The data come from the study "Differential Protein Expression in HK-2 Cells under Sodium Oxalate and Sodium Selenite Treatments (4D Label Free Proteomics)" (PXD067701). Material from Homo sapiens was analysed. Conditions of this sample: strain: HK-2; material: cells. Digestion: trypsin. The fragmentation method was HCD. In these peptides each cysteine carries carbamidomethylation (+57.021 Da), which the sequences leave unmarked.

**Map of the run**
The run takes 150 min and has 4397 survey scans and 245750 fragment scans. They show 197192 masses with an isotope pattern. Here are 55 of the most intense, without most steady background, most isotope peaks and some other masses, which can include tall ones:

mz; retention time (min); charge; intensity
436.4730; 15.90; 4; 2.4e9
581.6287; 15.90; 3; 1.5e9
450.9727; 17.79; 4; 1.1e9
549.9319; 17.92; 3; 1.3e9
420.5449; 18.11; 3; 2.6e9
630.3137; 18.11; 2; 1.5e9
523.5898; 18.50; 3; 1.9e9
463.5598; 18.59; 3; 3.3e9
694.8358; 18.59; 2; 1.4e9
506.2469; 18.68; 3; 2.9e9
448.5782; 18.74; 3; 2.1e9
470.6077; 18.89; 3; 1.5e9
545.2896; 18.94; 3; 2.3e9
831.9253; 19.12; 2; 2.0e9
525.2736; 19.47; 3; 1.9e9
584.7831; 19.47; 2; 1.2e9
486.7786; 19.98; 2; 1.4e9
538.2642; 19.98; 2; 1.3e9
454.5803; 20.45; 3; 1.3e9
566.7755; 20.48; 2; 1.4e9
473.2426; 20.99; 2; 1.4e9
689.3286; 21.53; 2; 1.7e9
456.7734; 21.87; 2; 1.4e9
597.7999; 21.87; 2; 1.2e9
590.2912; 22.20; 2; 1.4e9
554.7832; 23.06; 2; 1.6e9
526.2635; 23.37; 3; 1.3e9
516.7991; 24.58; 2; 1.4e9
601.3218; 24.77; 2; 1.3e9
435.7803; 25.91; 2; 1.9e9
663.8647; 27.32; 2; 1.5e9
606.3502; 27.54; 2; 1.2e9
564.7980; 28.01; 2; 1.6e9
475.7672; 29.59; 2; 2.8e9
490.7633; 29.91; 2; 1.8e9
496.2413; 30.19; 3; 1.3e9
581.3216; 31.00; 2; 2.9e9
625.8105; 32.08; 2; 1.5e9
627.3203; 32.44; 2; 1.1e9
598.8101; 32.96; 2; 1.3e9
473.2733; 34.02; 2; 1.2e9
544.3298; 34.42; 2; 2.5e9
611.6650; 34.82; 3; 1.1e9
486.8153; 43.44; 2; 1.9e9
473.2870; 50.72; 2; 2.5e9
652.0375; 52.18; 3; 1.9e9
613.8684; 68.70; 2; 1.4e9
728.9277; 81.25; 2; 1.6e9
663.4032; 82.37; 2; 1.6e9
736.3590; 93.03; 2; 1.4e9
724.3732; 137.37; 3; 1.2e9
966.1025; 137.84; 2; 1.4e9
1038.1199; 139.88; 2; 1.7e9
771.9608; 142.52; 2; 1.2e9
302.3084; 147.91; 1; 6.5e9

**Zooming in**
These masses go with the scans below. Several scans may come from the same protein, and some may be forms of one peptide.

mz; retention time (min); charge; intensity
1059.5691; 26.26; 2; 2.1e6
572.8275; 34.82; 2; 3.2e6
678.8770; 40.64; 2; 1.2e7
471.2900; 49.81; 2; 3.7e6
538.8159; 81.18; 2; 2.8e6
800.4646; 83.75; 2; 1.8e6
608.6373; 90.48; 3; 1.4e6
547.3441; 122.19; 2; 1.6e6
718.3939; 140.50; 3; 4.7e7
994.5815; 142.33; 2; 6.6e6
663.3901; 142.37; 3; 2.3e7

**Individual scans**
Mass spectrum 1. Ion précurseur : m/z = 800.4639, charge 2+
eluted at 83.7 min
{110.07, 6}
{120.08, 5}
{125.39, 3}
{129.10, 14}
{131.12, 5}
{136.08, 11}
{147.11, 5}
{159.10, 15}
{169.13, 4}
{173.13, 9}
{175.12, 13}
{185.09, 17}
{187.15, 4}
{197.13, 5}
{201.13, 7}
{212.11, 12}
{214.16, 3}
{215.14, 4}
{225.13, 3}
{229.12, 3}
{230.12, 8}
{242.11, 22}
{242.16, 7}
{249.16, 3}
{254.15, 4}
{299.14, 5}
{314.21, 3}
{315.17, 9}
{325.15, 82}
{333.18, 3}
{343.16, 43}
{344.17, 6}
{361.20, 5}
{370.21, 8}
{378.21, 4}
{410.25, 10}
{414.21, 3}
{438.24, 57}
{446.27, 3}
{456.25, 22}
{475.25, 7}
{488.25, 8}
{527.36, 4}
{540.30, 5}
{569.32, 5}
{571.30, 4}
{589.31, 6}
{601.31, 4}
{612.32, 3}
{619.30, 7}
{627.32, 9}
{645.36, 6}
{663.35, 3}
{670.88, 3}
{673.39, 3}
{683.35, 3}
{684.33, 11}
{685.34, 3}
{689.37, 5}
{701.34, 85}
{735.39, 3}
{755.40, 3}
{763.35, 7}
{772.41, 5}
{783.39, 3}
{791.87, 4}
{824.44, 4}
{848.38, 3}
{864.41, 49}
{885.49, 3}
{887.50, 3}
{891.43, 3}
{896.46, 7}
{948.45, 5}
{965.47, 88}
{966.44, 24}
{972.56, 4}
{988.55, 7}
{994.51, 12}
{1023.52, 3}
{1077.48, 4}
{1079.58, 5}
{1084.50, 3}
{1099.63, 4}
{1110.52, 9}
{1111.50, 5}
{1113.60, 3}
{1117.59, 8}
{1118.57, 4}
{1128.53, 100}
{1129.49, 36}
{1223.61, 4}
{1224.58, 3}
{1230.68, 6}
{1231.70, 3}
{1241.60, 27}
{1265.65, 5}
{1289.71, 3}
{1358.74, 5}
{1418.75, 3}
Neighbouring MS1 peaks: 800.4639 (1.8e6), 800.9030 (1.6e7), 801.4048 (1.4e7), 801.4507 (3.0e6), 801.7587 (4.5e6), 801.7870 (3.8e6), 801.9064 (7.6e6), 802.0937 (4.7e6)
Fragment assignments: 147.11 [y1] | 333.18 [y3] | 446.27 [y4] | 673.39 [y6] | 887.50 [y8] | 988.55 [y9] | 1117.59 [y10] | 1230.68 [y11] | 1358.74 [y12] | 370.21 [b3] | 201.13 [y2-NH3] | 315.17 [y3-H2O] | 670.88 [y12-H2O^2] | 735.39 [y13-NH3^2] | 225.13 [b2-NH3] | 214.16 [a2]
Proposed peptide: IQQIETTLNILDAK
Confidence in the match: highly likely
From: WASH complex subunit 3 (WASHC3, Q9Y3C0)
Probable second peptide in the scan: KMGLVDQLVEPLGPGLKPPEER, charge 3, m/z 801.45; its peaks: 175.12 [y1] | 755.40 [y6] | 885.49 [b8] | 1079.58 [y10] | 1113.60 [b10] | 1289.71 [y12] | 1418.75 [y13]

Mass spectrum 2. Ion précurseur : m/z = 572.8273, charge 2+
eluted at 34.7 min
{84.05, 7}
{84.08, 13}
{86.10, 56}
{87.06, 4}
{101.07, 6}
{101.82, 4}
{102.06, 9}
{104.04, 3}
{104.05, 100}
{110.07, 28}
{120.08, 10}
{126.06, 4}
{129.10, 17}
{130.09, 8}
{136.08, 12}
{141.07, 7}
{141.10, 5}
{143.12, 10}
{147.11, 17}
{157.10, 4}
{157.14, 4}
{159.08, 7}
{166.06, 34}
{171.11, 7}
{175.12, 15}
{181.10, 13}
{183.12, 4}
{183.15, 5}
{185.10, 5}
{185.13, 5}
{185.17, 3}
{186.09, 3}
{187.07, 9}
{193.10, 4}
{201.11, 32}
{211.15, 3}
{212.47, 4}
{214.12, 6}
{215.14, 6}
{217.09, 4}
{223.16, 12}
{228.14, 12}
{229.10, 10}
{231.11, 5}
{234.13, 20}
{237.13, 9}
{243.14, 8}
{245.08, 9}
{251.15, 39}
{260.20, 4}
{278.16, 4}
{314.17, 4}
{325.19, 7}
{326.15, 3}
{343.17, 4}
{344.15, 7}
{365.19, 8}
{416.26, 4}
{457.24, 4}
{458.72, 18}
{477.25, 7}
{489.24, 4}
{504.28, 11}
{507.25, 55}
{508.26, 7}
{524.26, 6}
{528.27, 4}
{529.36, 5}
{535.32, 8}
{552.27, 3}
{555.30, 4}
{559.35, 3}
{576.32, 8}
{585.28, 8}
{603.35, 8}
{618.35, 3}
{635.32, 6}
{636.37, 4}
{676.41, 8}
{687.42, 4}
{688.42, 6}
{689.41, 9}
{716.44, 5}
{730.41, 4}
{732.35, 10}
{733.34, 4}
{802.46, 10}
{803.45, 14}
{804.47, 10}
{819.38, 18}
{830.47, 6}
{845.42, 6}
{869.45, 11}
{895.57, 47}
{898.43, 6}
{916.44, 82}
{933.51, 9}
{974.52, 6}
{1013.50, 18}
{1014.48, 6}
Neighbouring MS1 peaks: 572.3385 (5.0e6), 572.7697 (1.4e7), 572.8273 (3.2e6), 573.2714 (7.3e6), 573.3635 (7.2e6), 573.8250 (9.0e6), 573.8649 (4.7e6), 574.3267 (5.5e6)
Fragment assignments: 175.12 [y1] | 504.28 [y4] | 603.35 [y5] | 716.44 [y6] | 830.47 [y7] | 171.11 [b2] | 228.14 [b3] | 143.12 [a2] | 84.05 [imm(E-H2O)] | 86.10 [imm(L/I)] | 87.06 [imm(N)] | 102.06 [imm(E)]
Proposed peptide: GLGSNLVTEVR
Confidence in the match: more likely than not
From: Hepatocyte nuclear factor 1-beta (HNF1B, P35680) (or a close relative), if the peptide is right

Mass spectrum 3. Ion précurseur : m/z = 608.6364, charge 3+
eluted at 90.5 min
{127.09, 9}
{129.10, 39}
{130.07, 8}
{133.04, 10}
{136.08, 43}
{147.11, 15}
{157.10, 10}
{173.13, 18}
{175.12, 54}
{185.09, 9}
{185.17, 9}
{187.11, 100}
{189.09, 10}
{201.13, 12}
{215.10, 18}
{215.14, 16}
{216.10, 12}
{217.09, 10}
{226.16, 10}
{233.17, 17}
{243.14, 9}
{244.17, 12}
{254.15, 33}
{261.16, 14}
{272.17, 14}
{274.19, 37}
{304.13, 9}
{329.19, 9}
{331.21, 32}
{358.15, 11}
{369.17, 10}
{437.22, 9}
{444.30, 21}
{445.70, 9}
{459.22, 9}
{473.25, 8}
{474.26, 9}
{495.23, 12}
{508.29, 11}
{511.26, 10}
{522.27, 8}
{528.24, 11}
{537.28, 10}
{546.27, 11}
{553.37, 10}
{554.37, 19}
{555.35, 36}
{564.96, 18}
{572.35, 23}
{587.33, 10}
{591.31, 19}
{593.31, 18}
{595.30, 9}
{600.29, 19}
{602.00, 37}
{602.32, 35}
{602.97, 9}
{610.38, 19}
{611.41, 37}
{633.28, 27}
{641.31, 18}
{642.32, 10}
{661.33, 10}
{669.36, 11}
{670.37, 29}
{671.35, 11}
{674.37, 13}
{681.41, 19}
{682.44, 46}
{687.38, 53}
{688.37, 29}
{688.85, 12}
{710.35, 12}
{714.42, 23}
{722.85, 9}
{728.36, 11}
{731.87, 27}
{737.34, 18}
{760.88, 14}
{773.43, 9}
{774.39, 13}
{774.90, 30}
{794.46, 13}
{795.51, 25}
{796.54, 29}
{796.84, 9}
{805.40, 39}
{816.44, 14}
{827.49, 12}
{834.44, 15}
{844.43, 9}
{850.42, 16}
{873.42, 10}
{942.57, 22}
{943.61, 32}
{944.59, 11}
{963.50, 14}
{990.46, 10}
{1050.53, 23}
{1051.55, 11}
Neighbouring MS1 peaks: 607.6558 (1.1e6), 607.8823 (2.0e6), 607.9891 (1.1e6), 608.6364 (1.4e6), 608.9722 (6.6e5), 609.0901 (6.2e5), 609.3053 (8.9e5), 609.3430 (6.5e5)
Fragment assignments: 175.12 [y1] | 437.22 [y3] | 600.29 [y4] | 737.34 [y5] | 369.17 [y5^2] | 850.42 [y6] | 963.50 [y7] | 1050.53 [y8] | 731.87 [y12^2] | 805.40 [y13^2] | 215.10 [b2] | 473.25 [y7-H2O^2] | 722.85 [y12-H2O^2] | 187.11 [a2] | 136.08 [imm(Y)]
Proposed peptide: DVFSSTHSLLHYFDR
Confidence in the match: almost certain
From: Anaphase-promoting complex subunit 5 (ANAPC5, Q9UJX4)

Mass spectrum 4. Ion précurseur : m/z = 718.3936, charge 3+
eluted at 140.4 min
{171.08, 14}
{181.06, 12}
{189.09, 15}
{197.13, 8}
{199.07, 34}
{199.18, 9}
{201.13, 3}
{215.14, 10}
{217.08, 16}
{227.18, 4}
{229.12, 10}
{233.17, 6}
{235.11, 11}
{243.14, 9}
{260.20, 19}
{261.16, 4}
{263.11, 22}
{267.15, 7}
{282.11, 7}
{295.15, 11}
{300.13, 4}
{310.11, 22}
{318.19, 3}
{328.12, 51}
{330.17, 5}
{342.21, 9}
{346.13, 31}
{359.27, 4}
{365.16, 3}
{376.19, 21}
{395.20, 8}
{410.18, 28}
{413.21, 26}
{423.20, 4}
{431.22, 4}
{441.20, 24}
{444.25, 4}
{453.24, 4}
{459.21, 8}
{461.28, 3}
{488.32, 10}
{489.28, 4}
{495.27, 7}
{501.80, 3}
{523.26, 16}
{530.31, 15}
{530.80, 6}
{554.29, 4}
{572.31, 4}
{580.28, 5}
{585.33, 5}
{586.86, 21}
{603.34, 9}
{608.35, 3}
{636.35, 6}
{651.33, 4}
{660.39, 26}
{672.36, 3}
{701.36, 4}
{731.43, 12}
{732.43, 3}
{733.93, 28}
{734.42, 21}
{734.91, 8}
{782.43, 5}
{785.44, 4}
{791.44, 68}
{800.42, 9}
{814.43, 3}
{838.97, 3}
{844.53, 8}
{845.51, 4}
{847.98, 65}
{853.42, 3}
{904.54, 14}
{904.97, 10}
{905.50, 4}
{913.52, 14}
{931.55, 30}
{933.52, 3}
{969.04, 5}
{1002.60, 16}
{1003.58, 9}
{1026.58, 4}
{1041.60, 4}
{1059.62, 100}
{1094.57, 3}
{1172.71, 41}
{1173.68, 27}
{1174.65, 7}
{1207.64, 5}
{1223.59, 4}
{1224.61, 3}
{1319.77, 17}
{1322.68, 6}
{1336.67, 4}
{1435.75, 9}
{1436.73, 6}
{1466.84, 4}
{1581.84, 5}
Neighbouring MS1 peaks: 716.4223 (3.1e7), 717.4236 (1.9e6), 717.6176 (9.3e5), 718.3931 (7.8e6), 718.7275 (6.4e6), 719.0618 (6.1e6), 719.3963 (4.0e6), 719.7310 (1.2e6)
Fragment assignments: 260.20 [y2] | 359.27 [y3] | 488.32 [y4] | 603.34 [y5] | 731.43 [y6] | 844.53 [y7] | 931.55 [y8] | 1002.60 [y9] | 501.80 [y9^2] | 1059.62 [y10] | 530.31 [y10^2] | 1172.71 [y11] | 586.86 [y11^2] | 1319.77 [y12] | 660.39 [y12^2] | 1466.84 [y13] | 733.93 [y13^2] | 791.44 [y14^2] | 847.98 [y15^2] | 904.54 [y16^2] | 969.04 [y17^2] | 217.08 [b2] | 346.13 [b3] | 459.21 [b4] | 1094.57 [b9] | 585.33 [y5-H2O] | 1041.60 [y10-H2O] | 782.43 [y14-H2O^2] | 838.97 [y15-H2O^2] | 199.07 [b2-H2O] | 328.12 [b3-H2O] | 441.20 [b4-H2O] | 554.29 [b5-H2O] | 189.09 [a2] | 199.18 [II-CO internal] | 201.13 [SL internal] | 215.14 [EI-CO internal] | 227.18 [II internal] | 229.12 [ID internal] | 233.17 [FL-CO internal] | 235.11 [DF-CO internal] | 243.14 [EI internal] | 261.16 [FL internal] | 263.11 [DF internal] | 267.15 [FF-CO internal] | 295.15 [FF internal] | 318.19 [FLG internal] | 330.17 [SEI internal] | 342.21 [IID internal] | 376.19 [IDF internal] | 410.18 [DFF internal] | 523.26 [IDFF internal]
Proposed peptide: ESEIIDFFLGASLKDEVLK
Confidence in the match: almost certain
From: Small ribosomal subunit protein uS5 (RPS2, P15880)

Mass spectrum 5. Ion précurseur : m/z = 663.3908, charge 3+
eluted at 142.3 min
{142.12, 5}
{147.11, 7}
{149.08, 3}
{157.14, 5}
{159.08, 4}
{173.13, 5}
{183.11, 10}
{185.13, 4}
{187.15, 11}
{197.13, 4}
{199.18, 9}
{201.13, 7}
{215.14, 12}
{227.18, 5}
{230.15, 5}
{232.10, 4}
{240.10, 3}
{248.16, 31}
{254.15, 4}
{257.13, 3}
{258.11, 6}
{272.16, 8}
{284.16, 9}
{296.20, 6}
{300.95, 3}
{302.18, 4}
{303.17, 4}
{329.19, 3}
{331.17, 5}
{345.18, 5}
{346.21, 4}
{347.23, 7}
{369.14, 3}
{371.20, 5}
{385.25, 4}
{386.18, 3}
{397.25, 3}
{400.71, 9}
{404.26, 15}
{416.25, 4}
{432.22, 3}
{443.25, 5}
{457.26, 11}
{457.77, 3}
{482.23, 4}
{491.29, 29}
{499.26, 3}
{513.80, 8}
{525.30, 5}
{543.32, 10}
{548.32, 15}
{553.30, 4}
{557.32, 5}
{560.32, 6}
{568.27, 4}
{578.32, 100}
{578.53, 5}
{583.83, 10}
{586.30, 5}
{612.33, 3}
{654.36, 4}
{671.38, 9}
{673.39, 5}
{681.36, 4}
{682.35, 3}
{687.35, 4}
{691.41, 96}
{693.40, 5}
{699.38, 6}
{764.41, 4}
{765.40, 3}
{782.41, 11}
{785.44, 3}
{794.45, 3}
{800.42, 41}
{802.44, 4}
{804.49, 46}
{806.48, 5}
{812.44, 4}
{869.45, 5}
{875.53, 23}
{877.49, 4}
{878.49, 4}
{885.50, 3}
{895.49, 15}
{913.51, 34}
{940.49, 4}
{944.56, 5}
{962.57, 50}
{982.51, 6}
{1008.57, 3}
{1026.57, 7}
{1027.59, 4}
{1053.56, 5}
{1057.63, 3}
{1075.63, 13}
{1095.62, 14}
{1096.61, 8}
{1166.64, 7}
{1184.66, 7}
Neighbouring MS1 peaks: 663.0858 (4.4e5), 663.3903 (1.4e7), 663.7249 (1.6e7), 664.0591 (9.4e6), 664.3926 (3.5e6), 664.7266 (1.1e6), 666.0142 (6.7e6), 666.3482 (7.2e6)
Fragment assignments: 147.11 [y1] | 248.16 [y2] | 347.23 [y3] | 404.26 [y4] | 491.29 [y5] | 578.32 [y6] | 691.41 [y7] | 346.21 [y7^2] | 804.49 [y8] | 875.53 [y9] | 962.57 [y10] | 1075.63 [y11] | 215.14 [b2] | 302.18 [b3] | 543.32 [b5] | 671.38 [b6] | 800.42 [b7] | 913.51 [b8] | 1184.66 [b11] | 230.15 [y2-H2O] | 673.39 [y7-H2O] | 944.56 [y10-H2O] | 1057.63 [y11-H2O] | 878.49 [y17-H2O^2] | 197.13 [b2-H2O] | 284.16 [b3-H2O] | 397.25 [b4-H2O] | 654.36 [b6-NH3] | 782.41 [b7-H2O] | 895.49 [b8-H2O] | 1008.57 [b9-H2O] | 1095.62 [b10-H2O] | 1096.61 [b10-NH3] | 1166.64 [b11-H2O] | 187.15 [a2] | 157.14 [AL-CO internal] | 159.08 [SA internal] | 173.13 [SL-CO internal] | 183.11 [SL-H2O internal] | 185.13 [AL internal] | 199.18 [LL-CO internal] | 201.13 [SL internal] | 227.18 [LL internal] | 240.10 [QE-H2O internal] | 254.15 [LSA-H2O internal] | 258.11 [QE internal] | 272.16 [LSA internal] | 331.17 [SSGV internal] | 371.20 [QEL internal] | 443.25 [ELLS internal] | 499.26 [LQQE internal]
Proposed peptide: LTSLQQELLSALLSSGVTK
Confidence in the match: almost certain
From: Hepatocyte nuclear factor 1-beta (HNF1B, P35680)

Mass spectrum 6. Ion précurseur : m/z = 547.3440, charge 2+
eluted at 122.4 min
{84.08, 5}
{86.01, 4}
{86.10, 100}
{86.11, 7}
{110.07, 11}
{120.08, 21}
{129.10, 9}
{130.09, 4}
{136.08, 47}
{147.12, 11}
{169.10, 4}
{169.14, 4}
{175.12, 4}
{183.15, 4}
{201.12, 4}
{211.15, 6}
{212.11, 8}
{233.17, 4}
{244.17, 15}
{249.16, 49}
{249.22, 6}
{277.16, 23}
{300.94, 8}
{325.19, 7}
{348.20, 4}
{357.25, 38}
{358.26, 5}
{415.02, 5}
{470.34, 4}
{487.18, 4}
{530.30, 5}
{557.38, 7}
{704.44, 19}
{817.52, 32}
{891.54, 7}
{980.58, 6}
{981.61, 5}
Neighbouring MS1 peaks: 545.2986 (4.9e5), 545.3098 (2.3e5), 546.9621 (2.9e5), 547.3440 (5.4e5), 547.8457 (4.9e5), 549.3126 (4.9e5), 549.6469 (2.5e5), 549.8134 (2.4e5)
Fragment assignments: 147.12 [y1] | 357.25 [y3] | 470.34 [y4] | 557.38 [y5] | 704.44 [y6] | 817.52 [y7] | 980.58 [y8] | 277.16 [b2] | 129.10 [y1-H2O] | 130.09 [y1-NH3] | 249.16 [a2] | 183.15 [LP-CO internal] | 201.12 [SL internal] | 211.15 [LP internal] | 84.08 [imm(K-NH3)] | 86.10 [imm(L/I)] | 120.08 [imm(F)] | 136.08 [imm(Y)]
Proposed peptide: IYLFSLPIK
Confidence in the match: almost certain
From: Small ribosomal subunit protein uS5 (RPS2, P15880)

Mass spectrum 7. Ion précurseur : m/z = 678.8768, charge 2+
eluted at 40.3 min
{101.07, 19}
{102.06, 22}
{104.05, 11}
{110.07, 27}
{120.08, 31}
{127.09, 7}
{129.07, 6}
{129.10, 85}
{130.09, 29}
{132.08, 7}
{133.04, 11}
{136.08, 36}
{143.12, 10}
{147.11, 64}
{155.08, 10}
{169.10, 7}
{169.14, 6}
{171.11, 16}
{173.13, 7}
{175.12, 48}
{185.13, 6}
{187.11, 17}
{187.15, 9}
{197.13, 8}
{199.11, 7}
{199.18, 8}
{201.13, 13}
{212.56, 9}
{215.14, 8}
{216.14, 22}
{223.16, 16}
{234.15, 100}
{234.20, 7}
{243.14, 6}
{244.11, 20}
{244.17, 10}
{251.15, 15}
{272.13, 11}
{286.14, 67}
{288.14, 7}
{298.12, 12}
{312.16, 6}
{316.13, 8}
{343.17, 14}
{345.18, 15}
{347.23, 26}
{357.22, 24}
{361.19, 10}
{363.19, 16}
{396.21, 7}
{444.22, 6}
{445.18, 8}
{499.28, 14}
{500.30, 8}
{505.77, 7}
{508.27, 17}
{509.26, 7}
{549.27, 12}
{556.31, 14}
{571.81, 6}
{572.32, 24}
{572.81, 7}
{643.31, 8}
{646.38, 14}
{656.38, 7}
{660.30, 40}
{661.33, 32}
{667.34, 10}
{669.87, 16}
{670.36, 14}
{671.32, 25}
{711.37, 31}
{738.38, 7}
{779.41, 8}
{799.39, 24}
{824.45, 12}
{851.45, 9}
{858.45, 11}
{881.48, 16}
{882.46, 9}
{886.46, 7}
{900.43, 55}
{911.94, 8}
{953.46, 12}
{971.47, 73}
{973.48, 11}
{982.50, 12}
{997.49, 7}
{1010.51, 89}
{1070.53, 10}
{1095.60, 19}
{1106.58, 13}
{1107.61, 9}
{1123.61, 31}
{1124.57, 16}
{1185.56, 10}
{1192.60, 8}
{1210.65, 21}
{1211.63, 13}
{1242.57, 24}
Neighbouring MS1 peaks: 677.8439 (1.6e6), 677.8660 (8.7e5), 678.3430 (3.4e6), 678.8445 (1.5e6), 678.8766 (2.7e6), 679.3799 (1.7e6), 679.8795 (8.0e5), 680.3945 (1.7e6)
Fragment assignments: 147.11 [y1] | 234.15 [y2] | 347.23 [y3] | 646.38 [y6] | 244.11 [b2] | 499.28 [b4] | 711.37 [b6] | 824.45 [b7] | 881.48 [b8] | 1010.51 [b9] | 505.77 [b9^2] | 1123.61 [b10] | 1210.65 [b11] | 129.10 [y1-H2O] | 130.09 [y1-NH3] | 216.14 [y2-H2O] | 1106.58 [b10-NH3] | 1095.60 [a10] | 669.87 [prec-H2O^2] | 670.36 [prec-NH3^2] | 286.14 [DLG internal] | 102.06 [imm(E)]
Proposed peptide: GWVRPDLGELSK
Confidence in the match: almost certain
From: NADH dehydrogenase [ubiquinone] 1 alpha subcomplex subunit 8 (NDUFA8, P51970)

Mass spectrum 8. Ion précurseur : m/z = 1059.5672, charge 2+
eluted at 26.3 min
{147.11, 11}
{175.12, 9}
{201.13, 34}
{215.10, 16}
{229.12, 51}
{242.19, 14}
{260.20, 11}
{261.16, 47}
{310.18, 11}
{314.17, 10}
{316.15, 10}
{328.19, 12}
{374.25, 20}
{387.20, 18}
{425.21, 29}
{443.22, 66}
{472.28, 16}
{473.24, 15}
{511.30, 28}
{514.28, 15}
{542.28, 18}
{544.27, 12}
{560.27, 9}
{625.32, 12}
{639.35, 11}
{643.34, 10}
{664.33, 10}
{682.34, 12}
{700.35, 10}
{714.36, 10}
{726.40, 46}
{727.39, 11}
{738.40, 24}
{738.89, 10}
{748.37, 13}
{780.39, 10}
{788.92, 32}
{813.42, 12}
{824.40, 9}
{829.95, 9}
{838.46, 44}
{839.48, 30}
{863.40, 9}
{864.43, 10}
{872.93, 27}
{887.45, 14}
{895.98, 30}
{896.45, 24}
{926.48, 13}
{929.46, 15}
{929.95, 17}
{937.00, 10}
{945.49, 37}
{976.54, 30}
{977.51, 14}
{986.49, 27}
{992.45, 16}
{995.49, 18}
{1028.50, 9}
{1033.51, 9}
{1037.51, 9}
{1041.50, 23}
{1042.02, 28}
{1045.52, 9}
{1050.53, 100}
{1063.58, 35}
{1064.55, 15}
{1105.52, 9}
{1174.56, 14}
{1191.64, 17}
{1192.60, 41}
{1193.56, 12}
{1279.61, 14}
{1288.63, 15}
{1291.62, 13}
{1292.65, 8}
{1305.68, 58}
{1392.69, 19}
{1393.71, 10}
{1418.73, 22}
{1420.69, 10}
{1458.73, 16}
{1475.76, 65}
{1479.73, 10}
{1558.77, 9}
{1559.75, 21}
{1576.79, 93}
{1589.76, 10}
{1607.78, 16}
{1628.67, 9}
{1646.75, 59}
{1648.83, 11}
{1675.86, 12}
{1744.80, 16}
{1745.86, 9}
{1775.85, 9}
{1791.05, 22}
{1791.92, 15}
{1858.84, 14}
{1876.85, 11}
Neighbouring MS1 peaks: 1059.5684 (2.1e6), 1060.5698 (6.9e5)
Fragment assignments: 147.11 [y1] | 261.16 [y2] | 374.25 [y3] | 511.30 [y4] | 639.35 [y5] | 726.40 [y6] | 839.48 [y7] | 976.54 [y8] | 1063.58 [y9] | 1191.64 [y10] | 1305.68 [y11] | 1418.73 [y12] | 1475.76 [y13] | 738.40 [y13^2] | 1576.79 [y14] | 788.92 [y14^2] | 1675.86 [y15] | 838.46 [y15^2] | 895.98 [y16^2] | 945.49 [y17^2] | 229.12 [b2] | 328.19 [b3] | 443.22 [b4] | 542.28 [b5] | 643.34 [b6] | 700.35 [b7] | 813.42 [b8] | 1279.61 [b12] | 1392.69 [b13] | 1479.73 [b14] | 1607.78 [b15] | 872.93 [b16^2] | 929.46 [b17^2] | 986.49 [b18^2] | 1288.63 [y11-NH3] | 1458.73 [y13-NH3] | 780.39 [y14-NH3^2] | 829.95 [y15-NH3^2] | 887.45 [y16-NH3^2] | 937.00 [y17-NH3^2] | 310.18 [b3-H2O] | 425.21 [b4-H2O] | 625.32 [b6-H2O] | 682.34 [b7-H2O] | 1037.51 [b10-H2O] | 864.43 [b16-NH3^2] | 977.51 [b18-H2O^2] | 201.13 [a2] | 1050.53 [prec-H2O^2] | 215.10 [VD internal] | 314.17 [VVD internal] | 316.15 [DVT internal]
Proposed peptide: EVVDVTGLNQSHLSQHLNK
Confidence in the match: almost certain
From: Hepatocyte nuclear factor 1-beta (HNF1B, P35680)

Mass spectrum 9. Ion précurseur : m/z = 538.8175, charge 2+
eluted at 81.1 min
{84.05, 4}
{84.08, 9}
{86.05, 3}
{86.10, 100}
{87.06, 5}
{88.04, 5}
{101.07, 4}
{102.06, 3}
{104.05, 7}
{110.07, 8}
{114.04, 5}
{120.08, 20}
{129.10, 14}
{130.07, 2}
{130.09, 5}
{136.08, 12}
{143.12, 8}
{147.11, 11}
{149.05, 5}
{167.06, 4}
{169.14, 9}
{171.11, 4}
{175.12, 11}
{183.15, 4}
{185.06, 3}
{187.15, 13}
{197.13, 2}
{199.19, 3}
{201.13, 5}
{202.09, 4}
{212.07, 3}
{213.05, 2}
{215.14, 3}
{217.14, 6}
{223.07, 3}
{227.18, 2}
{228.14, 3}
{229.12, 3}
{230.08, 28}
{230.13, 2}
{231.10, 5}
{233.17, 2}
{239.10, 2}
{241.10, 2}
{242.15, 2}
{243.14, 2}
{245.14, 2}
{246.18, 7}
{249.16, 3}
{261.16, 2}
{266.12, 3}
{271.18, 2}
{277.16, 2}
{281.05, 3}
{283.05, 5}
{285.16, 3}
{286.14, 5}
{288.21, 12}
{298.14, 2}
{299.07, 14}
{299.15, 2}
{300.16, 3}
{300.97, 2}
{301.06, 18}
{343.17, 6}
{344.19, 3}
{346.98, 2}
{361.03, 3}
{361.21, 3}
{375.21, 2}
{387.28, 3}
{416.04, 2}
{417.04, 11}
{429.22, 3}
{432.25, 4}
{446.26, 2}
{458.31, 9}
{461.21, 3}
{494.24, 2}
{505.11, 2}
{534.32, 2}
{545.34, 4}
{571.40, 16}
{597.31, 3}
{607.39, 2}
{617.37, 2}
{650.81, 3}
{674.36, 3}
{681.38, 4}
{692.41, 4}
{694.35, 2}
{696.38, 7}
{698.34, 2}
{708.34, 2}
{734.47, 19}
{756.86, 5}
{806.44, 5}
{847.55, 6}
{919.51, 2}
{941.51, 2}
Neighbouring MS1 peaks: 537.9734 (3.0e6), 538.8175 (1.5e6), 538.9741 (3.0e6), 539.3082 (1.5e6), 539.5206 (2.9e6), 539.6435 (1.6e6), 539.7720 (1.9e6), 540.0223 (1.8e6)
Fragment assignments: 175.12 [y1] | 288.21 [y2] | 387.28 [y3] | 458.31 [y4] | 571.40 [y5] | 734.47 [y6] | 847.55 [y7] | 230.08 [b2] | 343.17 [b3] | 271.18 [y2-NH3] | 212.07 [b2-H2O] | 213.05 [b2-NH3] | 88.04 [a1] | 202.09 [a2] | 86.10 [imm(L/I)] | 87.06 [imm(N)] | 136.08 [imm(Y)]
Proposed peptide: DNLYLAVLR
Confidence in the match: almost certain
From: Isoform 4 of Plectin (PLEC, Q15149-4)

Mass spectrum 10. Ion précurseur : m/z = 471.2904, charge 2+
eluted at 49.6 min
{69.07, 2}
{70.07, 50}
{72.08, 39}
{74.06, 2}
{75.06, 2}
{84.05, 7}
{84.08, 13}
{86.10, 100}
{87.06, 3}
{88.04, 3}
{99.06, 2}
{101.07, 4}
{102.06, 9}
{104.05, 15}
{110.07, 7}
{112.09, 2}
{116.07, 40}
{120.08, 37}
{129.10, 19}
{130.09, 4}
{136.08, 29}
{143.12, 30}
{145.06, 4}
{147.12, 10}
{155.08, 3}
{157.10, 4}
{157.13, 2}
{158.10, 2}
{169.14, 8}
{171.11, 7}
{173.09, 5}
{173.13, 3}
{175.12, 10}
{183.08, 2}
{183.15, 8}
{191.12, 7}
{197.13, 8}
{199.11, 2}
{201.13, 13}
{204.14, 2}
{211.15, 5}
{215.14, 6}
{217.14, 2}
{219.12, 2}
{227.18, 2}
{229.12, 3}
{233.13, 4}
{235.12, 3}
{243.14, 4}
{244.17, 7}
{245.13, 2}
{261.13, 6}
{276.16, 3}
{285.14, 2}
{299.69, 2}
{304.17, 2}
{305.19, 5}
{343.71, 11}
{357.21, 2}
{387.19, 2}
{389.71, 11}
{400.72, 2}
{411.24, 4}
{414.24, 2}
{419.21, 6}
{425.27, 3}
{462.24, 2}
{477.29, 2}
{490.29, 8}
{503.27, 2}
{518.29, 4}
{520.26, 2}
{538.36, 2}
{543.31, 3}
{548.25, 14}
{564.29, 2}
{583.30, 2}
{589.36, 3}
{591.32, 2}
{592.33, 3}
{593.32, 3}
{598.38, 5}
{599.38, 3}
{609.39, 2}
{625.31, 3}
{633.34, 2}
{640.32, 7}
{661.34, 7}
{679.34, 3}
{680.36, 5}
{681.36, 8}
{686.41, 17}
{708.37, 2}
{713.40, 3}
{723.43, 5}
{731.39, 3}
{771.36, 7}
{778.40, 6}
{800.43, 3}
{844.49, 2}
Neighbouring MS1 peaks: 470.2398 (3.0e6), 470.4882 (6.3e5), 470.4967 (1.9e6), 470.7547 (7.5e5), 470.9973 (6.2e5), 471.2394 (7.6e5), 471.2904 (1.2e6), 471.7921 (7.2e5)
Fragment assignments: 175.12 [y1] | 490.29 [y4] | 589.36 [y5] | 686.41 [y6] | 343.71 [y6^2] | 157.10 [b2] | 158.10 [y1-NH3] | 129.10 [a2] | 70.07 [imm(P)] | 72.08 [imm(V)] | 86.10 [imm(L/I)] | 104.05 [imm(M)] | 112.09 [imm(R-NH3)]
Proposed peptide: VGVPVMAIR
Confidence in the match: about even
From: WASH complex subunit 3 (WASHC3, Q9Y3C0), if the peptide is right

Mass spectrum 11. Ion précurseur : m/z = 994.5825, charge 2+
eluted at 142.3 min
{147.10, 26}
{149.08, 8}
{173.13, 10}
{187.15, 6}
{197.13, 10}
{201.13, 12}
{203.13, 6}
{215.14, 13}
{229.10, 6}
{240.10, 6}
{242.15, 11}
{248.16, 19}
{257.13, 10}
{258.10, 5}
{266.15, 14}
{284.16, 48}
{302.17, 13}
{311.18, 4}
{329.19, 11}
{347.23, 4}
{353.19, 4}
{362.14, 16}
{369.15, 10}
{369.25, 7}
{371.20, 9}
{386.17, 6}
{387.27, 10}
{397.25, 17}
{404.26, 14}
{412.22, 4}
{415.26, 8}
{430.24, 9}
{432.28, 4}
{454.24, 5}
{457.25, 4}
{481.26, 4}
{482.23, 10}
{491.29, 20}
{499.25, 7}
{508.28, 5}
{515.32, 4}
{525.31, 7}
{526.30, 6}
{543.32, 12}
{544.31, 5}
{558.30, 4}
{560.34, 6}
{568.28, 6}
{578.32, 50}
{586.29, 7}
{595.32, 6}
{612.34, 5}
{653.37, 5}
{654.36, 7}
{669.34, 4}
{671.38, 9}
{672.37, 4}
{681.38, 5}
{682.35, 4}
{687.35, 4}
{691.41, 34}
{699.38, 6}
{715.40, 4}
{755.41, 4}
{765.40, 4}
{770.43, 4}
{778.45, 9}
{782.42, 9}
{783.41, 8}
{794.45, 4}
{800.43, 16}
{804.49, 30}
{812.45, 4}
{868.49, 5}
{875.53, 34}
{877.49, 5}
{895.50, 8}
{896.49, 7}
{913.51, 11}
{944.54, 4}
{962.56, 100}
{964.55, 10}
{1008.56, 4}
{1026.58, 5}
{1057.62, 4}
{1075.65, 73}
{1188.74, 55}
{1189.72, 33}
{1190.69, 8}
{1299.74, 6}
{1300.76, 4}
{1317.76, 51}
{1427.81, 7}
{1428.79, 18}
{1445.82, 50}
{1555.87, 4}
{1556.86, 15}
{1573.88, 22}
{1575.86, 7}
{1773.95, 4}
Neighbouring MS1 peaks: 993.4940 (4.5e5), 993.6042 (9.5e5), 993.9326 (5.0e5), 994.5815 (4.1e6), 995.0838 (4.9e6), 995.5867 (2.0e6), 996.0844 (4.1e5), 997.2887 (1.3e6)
Same neutral mass as scan 5, in a different charge state and at about the same time. Shared peaks include scan 5's y4, y5, y6, y7, y8, y9, y10 and y11.
Fragment assignments: 248.16 [y2] | 347.23 [y3] | 404.26 [y4] | 491.29 [y5] | 578.32 [y6] | 691.41 [y7] | 804.49 [y8] | 875.53 [y9] | 962.56 [y10] | 1075.65 [y11] | 1188.74 [y12] | 1317.76 [y13] | 1445.82 [y14] | 1573.88 [y15] | 215.14 [b2] | 302.17 [b3] | 415.26 [b4] | 543.32 [b5] | 671.38 [b6] | 800.43 [b7] | 913.51 [b8] | 1026.58 [b9] | 944.54 [y10-H2O] | 1057.62 [y11-H2O] | 1300.76 [y13-NH3] | 1427.81 [y14-H2O] | 1428.79 [y14-NH3] | 1555.87 [y15-H2O] | 1556.86 [y15-NH3] | 778.45 [y15-H2O^2] | 197.13 [b2-H2O] | 284.16 [b3-H2O] | 397.25 [b4-H2O] | 525.31 [b5-H2O] | 526.30 [b5-NH3] | 653.37 [b6-H2O] | 654.36 [b6-NH3] | 782.42 [b7-H2O] | 783.41 [b7-NH3] | 895.50 [b8-H2O] | 896.49 [b8-NH3] | 187.15 [a2] | 387.27 [a4] | 242.15 [LQ internal] | 257.13 [QQ internal] | 311.18 [SLQ-H2O internal] | 329.19 [SLQ internal] | 371.20 [QEL internal] | 386.17 [QQE internal] | 430.24 [TSLQ internal] | 457.25 [SLQQ internal] | 499.25 [LQQE internal]
Proposed peptide: LTSLQQELLSALLSSGVTK
Confidence in the match: almost certain
From: Hepatocyte nuclear factor 1-beta (HNF1B, P35680)

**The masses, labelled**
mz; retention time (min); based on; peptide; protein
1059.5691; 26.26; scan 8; EVVDVTGLNQSHLSQHLNK; HNF1B
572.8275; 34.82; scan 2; GLGSNLVTEVR (uncertain); HNF1B (or a close relative), if the peptide is right
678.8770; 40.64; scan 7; GWVRPDLGELSK; NDUFA8
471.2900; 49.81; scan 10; VGVPVMAIR (only a guess); WASHC3, if the peptide is right
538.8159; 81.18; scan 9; DNLYLAVLR; PLEC
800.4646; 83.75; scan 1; IQQIETTLNILDAK; WASHC3
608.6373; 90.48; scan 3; DVFSSTHSLLHYFDR; ANAPC5
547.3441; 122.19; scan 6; IYLFSLPIK; RPS2
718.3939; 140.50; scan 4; ESEIIDFFLGASLKDEVLK; RPS2
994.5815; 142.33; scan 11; LTSLQQELLSALLSSGVTK; HNF1B
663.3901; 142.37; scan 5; LTSLQQELLSALLSSGVTK; HNF1B

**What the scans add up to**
- Scans 4 and 6: 2 peptides of Small ribosomal subunit protein uS5 (RPS2, P15880). These scans cover residues 81-108 of its 293 residues.
- Scans 5, 8 and 11: 2 peptides of Hepatocyte nuclear factor 1-beta (HNF1B, P35680). These scans cover residues 5-23 and 138-156 of its 557 residues. Scan 2 may belong here too.